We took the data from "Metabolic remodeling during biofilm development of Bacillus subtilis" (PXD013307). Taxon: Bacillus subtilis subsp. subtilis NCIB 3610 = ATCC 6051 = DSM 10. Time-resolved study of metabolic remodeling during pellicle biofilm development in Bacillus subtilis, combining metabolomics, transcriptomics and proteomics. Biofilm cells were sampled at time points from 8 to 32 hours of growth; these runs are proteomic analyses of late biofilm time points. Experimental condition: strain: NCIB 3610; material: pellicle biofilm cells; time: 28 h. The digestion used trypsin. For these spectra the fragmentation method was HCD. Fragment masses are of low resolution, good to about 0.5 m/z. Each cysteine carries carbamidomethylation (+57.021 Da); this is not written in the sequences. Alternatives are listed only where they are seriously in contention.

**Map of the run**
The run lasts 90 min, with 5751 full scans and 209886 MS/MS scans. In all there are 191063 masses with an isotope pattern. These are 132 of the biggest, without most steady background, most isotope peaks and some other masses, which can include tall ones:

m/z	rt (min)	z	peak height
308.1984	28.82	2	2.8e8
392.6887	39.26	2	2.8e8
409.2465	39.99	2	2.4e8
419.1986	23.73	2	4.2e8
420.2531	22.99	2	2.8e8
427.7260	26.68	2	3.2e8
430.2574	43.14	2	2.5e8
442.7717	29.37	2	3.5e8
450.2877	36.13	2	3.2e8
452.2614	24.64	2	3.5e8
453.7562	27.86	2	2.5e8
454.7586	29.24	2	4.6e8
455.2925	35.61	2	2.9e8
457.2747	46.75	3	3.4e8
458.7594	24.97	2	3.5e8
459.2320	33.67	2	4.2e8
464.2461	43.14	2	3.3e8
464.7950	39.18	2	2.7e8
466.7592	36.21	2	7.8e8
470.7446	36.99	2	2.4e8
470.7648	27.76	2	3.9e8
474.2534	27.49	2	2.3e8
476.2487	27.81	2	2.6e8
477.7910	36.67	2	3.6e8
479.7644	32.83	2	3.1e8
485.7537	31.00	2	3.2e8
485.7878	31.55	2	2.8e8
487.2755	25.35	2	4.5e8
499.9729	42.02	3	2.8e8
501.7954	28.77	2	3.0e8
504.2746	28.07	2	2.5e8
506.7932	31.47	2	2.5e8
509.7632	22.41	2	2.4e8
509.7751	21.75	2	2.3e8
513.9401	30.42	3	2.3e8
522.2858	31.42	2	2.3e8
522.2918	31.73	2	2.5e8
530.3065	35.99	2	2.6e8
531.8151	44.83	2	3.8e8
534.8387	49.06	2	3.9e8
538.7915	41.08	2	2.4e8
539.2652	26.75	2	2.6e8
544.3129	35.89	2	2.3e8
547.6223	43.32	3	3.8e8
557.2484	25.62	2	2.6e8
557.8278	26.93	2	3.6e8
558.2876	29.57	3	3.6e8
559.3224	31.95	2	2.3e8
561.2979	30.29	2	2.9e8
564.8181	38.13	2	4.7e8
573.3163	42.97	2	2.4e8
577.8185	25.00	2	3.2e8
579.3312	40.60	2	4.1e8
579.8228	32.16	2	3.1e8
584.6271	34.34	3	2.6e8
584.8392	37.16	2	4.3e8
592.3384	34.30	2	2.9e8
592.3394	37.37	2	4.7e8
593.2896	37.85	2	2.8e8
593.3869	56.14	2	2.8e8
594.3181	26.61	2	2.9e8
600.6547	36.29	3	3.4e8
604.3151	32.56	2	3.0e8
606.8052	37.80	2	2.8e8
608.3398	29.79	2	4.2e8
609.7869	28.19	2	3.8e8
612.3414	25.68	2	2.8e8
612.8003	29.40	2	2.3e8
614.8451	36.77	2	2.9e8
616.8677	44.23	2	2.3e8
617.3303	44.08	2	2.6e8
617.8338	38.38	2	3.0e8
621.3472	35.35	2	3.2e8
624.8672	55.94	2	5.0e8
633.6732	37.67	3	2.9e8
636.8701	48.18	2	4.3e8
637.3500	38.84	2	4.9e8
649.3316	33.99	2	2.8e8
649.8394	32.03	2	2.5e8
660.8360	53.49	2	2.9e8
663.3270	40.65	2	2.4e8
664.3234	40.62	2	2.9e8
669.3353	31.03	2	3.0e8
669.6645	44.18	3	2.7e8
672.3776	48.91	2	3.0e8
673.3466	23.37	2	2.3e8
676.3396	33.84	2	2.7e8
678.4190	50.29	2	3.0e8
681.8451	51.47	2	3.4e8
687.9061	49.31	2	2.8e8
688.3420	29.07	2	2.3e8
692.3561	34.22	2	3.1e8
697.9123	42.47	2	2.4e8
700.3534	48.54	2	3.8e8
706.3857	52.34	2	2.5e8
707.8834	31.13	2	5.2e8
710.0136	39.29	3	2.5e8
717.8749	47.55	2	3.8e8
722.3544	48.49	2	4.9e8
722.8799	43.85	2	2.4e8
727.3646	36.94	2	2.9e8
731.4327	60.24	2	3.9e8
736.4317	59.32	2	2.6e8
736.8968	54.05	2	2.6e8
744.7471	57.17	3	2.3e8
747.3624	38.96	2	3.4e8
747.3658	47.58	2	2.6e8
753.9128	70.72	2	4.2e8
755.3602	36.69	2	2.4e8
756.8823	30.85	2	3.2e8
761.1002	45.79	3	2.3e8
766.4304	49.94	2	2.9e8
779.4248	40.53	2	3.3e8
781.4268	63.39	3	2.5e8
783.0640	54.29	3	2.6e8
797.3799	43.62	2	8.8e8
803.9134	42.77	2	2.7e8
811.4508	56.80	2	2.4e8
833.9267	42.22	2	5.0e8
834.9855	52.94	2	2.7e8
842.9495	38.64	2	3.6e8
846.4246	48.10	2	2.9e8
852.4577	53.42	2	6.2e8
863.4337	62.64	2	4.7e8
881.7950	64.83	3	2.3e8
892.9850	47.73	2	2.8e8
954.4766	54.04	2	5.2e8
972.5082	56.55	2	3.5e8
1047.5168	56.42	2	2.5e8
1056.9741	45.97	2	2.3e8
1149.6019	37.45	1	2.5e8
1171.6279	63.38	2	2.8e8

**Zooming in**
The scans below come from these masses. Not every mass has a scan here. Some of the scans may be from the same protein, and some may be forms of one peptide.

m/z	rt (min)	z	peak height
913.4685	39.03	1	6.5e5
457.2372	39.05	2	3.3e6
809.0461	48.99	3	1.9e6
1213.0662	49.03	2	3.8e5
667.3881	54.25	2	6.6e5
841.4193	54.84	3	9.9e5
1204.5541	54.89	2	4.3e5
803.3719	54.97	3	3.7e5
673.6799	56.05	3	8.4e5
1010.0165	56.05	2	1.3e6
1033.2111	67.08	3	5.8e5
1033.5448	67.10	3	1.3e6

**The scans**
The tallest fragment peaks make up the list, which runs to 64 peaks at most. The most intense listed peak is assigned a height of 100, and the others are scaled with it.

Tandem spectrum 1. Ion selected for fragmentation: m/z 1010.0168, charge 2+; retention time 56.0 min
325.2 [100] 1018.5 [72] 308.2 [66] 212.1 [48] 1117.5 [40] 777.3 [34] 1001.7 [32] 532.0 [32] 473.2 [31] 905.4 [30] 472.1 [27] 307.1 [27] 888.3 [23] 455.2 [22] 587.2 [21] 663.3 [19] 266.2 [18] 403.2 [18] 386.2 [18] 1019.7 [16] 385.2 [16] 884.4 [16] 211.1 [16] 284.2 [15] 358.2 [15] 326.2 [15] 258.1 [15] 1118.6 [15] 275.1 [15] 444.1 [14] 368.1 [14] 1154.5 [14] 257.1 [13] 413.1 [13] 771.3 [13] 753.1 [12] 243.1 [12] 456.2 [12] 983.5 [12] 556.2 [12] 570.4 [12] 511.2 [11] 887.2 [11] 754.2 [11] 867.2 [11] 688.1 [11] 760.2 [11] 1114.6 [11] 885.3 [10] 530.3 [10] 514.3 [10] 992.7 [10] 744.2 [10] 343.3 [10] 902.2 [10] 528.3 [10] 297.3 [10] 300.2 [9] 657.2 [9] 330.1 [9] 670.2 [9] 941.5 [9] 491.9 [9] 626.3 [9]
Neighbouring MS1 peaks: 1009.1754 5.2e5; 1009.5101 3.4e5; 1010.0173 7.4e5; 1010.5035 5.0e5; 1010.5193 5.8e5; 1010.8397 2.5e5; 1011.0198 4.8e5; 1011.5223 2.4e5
Best match: NPLFDTTLVLQNMEQQK, probability 99%
Marked peaks: 212.1 = b2 | 257.1 = y2-H2O | 258.1 = y2-NH3 | 275.1 = y2 | 297.3 = a3 | 307.1 = b3-H2O | 308.2 = b3-NH3 | 325.2 = b3 | 385.2 = y3-H2O | 386.2 = y3-NH3 | 403.2 = y3 | 455.2 = b4-NH3 | 472.1 = b4 | 587.2 = b5 | 663.3 = y5 | 771.3 = b7-H2O | 777.3 = y6 | 884.4 = b8-H2O | 885.3 = b8-H2O isotope | 905.4 = y7 | 983.5 = b9-H2O | 1018.5 = y8 | 1019.7 = y8 isotope | 1114.6 = b10 | 1117.5 = y9 | 1118.6 = y9 isotope

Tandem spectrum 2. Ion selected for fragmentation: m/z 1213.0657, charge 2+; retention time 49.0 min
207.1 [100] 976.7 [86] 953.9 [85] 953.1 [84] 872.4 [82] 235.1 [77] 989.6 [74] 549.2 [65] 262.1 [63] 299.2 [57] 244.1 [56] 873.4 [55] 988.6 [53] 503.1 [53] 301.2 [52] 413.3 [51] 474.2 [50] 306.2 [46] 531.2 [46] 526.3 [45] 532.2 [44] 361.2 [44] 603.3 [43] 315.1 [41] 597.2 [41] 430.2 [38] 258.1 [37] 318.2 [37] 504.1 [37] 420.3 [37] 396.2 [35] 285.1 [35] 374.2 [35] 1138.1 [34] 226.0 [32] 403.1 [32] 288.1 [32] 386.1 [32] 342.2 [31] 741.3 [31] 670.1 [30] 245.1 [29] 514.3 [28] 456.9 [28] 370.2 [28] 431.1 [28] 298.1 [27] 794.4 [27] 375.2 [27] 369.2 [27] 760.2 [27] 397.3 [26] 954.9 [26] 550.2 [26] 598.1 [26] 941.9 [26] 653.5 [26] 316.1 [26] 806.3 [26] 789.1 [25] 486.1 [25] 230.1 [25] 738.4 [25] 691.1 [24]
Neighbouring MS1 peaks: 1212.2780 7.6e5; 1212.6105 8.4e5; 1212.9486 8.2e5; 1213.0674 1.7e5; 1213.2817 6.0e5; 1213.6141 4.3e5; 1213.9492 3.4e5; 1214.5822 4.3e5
Best match: QTALEAYEHQDYPFEELVDK, probability 90%
Marked peaks: 230.1 = b2 | 262.1 = y2 | 301.2 = b3 | 361.2 = y3 | 474.2 = y4 | 526.3 = b5-NH3 | 603.3 = y5 | 760.2 = b7-NH3 or y12++ | 941.9 = y15++ | 976.7 = b16++ or y8

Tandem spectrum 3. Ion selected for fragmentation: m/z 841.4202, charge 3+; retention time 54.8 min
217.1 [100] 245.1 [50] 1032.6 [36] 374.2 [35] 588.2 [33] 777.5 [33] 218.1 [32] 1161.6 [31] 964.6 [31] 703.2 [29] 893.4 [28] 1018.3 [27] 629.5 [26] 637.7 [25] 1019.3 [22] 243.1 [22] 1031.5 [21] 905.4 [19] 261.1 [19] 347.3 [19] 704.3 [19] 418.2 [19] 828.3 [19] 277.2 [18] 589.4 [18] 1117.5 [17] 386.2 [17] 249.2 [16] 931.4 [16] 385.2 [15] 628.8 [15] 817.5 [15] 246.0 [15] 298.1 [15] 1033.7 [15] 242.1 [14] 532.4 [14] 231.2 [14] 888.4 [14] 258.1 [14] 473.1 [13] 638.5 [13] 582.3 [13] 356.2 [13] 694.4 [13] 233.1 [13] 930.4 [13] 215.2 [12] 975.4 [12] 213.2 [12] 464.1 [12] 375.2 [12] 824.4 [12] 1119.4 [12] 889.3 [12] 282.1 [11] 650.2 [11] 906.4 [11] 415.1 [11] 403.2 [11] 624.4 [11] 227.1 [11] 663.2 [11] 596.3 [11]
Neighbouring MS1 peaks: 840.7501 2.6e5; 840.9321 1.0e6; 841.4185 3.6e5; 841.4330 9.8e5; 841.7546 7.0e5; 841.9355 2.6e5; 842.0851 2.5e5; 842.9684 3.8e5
Against scan 1, the neutral mass is about 503.22 Da heavier. The peaks in common include that scan's y3, y5, y6, y7, y8 and y9. Moved by the same mass: that scan's b3 to 828.3 (b7 here), b4 to 975.4 (b8 here).
Best match: EMSRNPLFDTTLVLQNMEQQK, probability 99%
Marked peaks: 233.1 = a2 | 243.1 = b2-H2O | 261.1 = b2 | 385.2 = y3-H2O | 386.2 = y3-NH3 | 403.2 = y3 | 532.4 = y4 | 596.3 = b10++ | 663.2 = y5 | 703.2 = b12++ | 777.5 = y6 | 828.3 = b7 | 888.4 = y7-NH3 | 905.4 = y7 | 906.4 = y7 isotope | 930.4 = b16++ | 975.4 = b8 | 1018.3 = y8 | 1019.3 = y8 isotope | 1117.5 = y9

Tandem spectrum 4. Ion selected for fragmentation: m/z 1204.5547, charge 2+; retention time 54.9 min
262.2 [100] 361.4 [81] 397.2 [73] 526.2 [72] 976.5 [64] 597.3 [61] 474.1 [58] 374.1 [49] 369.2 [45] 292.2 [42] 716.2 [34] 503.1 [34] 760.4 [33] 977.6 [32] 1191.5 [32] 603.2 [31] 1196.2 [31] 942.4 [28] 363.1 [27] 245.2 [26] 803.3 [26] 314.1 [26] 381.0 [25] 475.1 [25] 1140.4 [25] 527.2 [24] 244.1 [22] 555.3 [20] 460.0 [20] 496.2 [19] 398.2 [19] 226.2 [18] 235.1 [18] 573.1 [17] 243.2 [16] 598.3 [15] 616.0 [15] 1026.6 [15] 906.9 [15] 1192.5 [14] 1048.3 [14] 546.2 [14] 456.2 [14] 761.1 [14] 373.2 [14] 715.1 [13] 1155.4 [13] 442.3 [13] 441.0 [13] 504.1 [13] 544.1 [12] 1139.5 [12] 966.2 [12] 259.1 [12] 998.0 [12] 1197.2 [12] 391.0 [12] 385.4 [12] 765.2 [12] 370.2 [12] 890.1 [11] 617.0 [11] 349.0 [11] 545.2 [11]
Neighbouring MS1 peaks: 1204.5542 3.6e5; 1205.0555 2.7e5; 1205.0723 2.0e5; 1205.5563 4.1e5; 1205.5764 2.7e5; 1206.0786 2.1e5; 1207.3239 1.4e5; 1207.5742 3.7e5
Against scan 2, this peptide measures about 17.02 Da lighter. Shared peaks include that scan's y2, y3, y4 and y5.
Best match: [-17.0265]-QTALEAYEHQDYPFEELVDK, probability 99%
Marked peaks: 244.1 = y2-H2O | 262.2 = y2 | 361.4 = y3 | 397.2 = b4 | 398.2 = b4 isotope | 474.1 = y4 | 475.1 = y4 isotope | 526.2 = b5 | 527.2 = b5 isotope | 597.3 = b6 | 598.3 = b6 isotope | 603.2 = y5 | 760.4 = b7 or y12++ | 976.5 = y8 | 977.6 = y8 isotope | 1139.5 = y9

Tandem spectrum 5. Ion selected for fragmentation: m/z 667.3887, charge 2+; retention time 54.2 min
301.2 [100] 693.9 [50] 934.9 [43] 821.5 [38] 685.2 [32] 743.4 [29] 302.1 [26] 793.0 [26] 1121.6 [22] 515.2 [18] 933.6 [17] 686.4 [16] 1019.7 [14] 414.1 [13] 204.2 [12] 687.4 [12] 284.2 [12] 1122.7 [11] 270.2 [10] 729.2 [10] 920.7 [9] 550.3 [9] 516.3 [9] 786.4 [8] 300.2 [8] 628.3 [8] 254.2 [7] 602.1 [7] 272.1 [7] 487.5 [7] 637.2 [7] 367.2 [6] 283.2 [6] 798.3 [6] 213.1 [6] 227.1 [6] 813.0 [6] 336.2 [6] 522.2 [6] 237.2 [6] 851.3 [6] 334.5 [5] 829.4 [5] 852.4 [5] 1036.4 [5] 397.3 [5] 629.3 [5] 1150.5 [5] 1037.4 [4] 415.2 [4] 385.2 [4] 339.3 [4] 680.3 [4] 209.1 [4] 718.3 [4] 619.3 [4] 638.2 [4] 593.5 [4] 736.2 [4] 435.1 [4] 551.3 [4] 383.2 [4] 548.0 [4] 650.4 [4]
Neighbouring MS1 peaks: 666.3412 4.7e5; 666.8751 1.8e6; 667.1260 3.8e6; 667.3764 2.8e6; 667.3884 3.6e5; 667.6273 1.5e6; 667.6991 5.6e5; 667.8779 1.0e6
Best match: VIGMFVNTLALR, probability 45% or VLGMFVNTLALR, probability 45%
These differ only by I and L, which have the same mass.
Marked peaks, taking the likeliest candidate: 213.1 = b2 | 270.2 = b3 | 383.2 = b4-H2O | 687.4 = y6 | 743.4 = b7-H2O | 786.4 = y7 | 933.6 = y8 | 1121.6 = y10 | 1122.7 = y10 isotope

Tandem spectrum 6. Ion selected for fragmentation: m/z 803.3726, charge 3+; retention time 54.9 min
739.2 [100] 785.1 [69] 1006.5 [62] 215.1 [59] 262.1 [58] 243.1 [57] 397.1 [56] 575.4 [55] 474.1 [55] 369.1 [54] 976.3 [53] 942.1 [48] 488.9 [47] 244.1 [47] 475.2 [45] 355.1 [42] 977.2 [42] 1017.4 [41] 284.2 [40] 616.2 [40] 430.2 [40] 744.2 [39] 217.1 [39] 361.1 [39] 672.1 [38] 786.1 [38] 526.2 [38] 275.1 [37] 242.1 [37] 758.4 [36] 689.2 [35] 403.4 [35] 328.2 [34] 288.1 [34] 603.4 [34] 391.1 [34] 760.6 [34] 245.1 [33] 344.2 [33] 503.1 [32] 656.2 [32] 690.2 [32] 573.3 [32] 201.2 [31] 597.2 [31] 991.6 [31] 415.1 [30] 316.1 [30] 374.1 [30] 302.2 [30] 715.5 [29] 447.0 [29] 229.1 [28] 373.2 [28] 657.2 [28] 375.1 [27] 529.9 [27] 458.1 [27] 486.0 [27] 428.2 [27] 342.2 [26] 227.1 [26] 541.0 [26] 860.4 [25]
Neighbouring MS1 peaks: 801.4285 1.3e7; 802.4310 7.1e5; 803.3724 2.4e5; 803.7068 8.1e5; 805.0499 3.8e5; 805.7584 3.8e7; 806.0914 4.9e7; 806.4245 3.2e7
The same neutral mass as scan 4, in a different charge state and at about the same time. Shared peaks include that scan's b4, b5, b6, y2, y3, y4, y5 and y8.
Best match: [-17.0265]-QTALEAYEHQDYPFEELVDK, probability 99%
Marked peaks: 262.1 = y2 | 284.2 = b3 | 302.2 = y5++ | 361.1 = y3 | 397.1 = b4 | 474.1 = y4 | 526.2 = b5 | 597.2 = b6 | 603.4 = y5 | 760.6 = y12++ | 942.1 = y15++ | 976.3 = y8 | 977.2 = y8 isotope | 1006.5 = y16++

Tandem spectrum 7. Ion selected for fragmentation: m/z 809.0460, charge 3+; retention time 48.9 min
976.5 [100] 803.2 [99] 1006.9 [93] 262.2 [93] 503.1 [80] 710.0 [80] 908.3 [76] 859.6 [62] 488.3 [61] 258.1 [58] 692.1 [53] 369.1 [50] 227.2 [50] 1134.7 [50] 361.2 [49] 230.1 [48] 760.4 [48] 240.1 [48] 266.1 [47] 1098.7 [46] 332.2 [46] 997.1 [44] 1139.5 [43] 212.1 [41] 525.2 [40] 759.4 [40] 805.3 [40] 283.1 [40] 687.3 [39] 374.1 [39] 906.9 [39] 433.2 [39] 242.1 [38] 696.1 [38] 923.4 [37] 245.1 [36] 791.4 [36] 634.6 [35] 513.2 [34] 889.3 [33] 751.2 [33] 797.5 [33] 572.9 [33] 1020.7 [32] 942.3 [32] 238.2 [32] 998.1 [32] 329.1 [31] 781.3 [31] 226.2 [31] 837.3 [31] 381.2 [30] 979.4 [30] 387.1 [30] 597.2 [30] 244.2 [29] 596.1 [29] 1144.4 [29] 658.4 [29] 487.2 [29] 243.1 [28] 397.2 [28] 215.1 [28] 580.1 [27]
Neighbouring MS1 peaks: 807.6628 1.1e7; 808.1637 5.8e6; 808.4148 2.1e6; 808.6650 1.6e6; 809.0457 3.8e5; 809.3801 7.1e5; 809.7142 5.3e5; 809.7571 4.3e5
Same neutral mass as scan 2, at another charge and at about the same time. Recurring here: that scan's b2, y2 and y3.
Best match: QTALEAYEHQDYPFEELVDK, probability 90%
Marked peaks: 212.1 = b2-H2O | 230.1 = b2 | 244.2 = y2-H2O | 262.2 = y2 | 361.2 = y3 | 397.2 = b4-NH3 | 597.2 = b6-NH3 | 692.1 = y11++ | 760.4 = y12++ | 803.2 = precursor-H2O+++ | 906.9 = y14++ | 976.5 = y8 | 1006.9 = y16++ | 1098.7 = y18++ | 1139.5 = y9

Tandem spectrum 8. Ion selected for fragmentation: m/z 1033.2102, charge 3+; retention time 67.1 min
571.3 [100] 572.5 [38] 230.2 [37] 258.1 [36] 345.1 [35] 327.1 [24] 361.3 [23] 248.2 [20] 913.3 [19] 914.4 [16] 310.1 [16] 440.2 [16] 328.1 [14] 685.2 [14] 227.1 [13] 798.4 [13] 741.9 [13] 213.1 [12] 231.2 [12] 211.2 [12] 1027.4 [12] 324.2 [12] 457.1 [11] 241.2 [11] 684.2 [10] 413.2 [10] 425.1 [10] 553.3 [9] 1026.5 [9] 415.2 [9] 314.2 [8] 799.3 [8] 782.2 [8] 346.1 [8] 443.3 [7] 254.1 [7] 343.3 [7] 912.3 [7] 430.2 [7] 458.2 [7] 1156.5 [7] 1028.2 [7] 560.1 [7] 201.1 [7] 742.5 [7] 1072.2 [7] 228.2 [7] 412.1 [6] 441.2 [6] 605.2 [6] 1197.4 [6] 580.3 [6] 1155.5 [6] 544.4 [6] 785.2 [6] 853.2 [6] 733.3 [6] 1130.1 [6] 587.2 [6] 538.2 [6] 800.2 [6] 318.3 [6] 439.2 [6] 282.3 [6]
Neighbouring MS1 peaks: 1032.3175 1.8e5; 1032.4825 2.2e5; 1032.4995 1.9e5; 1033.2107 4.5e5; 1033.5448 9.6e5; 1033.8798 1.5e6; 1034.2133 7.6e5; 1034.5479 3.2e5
Best match: WASLFTTLVEHTAASPETELDNIPILTK, probability 99%
Marked peaks: 230.2 = a2 | 248.2 = y2 | 258.1 = b2 | 327.1 = b3-H2O | 345.1 = b3 | 361.3 = y3 | 440.2 = b4-H2O | 441.2 = b4-H2O isotope | 553.3 = y5-H2O | 571.3 = y5 | 572.5 = y5 isotope | 587.2 = b5-H2O | 605.2 = b5 | 684.2 = y6 | 741.9 = y13++ | 798.4 = y7 | 799.3 = y7 isotope | 1026.5 = y9 | 1155.5 = y10

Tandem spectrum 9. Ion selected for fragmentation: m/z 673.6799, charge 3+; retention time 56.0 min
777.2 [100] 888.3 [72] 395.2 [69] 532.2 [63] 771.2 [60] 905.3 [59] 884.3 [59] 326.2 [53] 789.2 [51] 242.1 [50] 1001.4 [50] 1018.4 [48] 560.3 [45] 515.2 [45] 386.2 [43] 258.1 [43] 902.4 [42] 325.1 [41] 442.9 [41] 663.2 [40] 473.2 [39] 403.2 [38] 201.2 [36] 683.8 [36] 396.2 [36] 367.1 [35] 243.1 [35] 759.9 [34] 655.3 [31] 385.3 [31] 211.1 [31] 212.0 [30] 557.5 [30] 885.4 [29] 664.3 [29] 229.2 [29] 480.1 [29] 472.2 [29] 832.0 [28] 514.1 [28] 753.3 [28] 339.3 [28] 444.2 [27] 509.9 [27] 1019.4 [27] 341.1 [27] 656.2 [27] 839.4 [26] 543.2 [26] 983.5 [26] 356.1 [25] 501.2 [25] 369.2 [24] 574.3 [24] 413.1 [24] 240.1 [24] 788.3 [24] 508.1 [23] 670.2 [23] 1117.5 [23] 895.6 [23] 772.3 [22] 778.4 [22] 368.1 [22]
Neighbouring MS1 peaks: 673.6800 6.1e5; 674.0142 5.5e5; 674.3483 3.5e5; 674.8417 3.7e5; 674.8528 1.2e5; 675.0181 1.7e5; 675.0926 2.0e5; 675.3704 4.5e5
Same neutral mass as scan 1, in a different charge state and at about the same time. Shared peaks include that scan's b3, b4, y3, y5, y6, y7, y8 and y9.
Best match: NPLFDTTLVLQNMEQQK, probability 99%
Marked peaks: 325.1 = b3 | 403.2 = y3 | 442.9 = b8-H2O++ | 444.2 = a4 | 472.2 = b4 | 509.9 = y8++ | 514.1 = y4-H2O | 532.2 = y4 | 663.2 = y5 | 771.2 = b7-H2O | 777.2 = y6 | 778.4 = y6 isotope | 789.2 = b7 | 902.4 = b8 | 905.3 = y7 | 983.5 = b9-H2O | 1001.4 = b9 | 1018.4 = y8 | 1019.4 = y8 isotope | 1117.5 = y9

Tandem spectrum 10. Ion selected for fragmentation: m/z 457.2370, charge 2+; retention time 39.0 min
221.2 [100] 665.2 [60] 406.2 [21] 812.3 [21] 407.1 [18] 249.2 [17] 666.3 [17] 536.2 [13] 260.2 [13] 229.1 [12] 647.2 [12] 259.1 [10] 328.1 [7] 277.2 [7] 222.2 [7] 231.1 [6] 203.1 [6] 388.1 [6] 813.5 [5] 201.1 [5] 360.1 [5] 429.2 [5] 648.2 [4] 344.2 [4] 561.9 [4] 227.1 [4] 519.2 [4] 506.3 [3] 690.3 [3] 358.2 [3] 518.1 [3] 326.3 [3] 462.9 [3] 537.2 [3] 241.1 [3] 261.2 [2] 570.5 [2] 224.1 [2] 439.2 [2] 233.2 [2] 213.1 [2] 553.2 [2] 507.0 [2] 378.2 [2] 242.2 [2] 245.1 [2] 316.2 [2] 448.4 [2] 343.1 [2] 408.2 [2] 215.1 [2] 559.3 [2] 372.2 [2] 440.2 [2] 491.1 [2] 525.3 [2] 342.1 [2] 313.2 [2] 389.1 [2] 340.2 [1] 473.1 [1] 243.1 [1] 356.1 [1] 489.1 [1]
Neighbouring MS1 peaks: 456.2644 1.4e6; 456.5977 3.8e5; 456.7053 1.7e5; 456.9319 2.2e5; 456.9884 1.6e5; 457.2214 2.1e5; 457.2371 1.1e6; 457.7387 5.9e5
Best match: TFEEFLK, probability 99%
Marked peaks: 221.2 = a2 | 231.1 = b2-H2O | 249.2 = b2 | 260.2 = y2 | 360.1 = b3-H2O | 378.2 = b3 | 507.0 = b4 | 518.1 = y4-H2O | 519.2 = y4-NH3 | 536.2 = y4 | 537.2 = y4 isotope | 647.2 = y5-H2O | 665.2 = y5 | 666.3 = y5 isotope | 812.3 = y6 | 813.5 = y6 isotope

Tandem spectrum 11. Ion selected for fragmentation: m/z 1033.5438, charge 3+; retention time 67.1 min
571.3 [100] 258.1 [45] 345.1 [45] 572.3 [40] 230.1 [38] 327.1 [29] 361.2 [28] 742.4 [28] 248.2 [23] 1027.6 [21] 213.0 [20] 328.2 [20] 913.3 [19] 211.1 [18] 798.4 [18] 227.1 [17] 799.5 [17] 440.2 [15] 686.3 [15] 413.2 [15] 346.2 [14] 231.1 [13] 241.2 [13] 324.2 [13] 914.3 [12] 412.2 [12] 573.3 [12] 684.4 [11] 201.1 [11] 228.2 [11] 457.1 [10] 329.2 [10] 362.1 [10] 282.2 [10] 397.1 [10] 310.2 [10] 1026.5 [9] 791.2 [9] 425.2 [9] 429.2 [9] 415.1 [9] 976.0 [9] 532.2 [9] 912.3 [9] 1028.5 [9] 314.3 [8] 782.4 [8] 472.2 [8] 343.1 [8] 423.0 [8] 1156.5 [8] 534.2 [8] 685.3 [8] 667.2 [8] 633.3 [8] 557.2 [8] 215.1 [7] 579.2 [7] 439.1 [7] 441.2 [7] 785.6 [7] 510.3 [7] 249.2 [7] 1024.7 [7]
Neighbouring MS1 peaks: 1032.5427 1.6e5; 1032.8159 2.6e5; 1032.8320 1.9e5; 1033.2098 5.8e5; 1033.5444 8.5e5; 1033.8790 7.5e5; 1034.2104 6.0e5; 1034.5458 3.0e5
Compared with scan 8, the neutral mass is about 1.00 Da heavier. Shared peaks include scan 8's b2, b3, y2, y3, y5 and y6.
Best match: WASLFTTLVEHTAASPETELDN[+0.9840]IPILTK, probability 75%
Marked peaks: 230.1 = a2 | 248.2 = y2 | 258.1 = b2 | 327.1 = b3-H2O | 343.1 = y3-H2O or y6++ | 345.1 = b3 | 361.2 = y3 | 362.1 = y3 isotope | 440.2 = b4-H2O | 510.3 = b9++ | 571.3 = y5 | 572.3 = y5 isotope | 579.2 = y10++ | 684.4 = y6 | 742.4 = y13++ | 782.4 = y7-NH3 | 976.0 = y18++ | 1027.6 = y9 | 1028.5 = y9 isotope | 1156.5 = y10

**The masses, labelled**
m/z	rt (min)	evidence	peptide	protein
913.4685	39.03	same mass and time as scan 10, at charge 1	TFEEFLK	ppsD
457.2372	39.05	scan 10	TFEEFLK	ppsD
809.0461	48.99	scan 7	QTALEAYEHQDYPFEELVDK	ppsD
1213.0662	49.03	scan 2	QTALEAYEHQDYPFEELVDK	ppsD
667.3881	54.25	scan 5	VIGMFVNTLALR (I or L uncertain)	ppsD (or a close relative)
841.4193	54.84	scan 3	EMSRNPLFDTTLVLQNMEQQK	ppsD
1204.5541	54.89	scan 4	[-17.0265]-QTALEAYEHQDYPFEELVDK	ppsD
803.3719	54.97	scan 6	[-17.0265]-QTALEAYEHQDYPFEELVDK	ppsD
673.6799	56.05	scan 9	NPLFDTTLVLQNMEQQK	ppsD
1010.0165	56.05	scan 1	NPLFDTTLVLQNMEQQK	ppsD
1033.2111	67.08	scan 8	WASLFTTLVEHTAASPETELDNIPILTK	ppsD
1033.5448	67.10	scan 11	WASLFTTLVEHTAASPETELDN[+0.9840]IPILTK (uncertain)	ppsD, if the peptide is right

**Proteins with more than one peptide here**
- Scans 1, 2, 3, 4, 5, 6, 7, 8, 9 and 10: 6 peptides of Plipastatin synthase subunit D (ppsD, P94459). These scans cover residues 1319-1330, 1338-1344, 1348-1367, 1373-1393 and 1445-1472 of its 3603 residues. 1 of the peptides could also come from a close relative. Scan 11 may belong here too.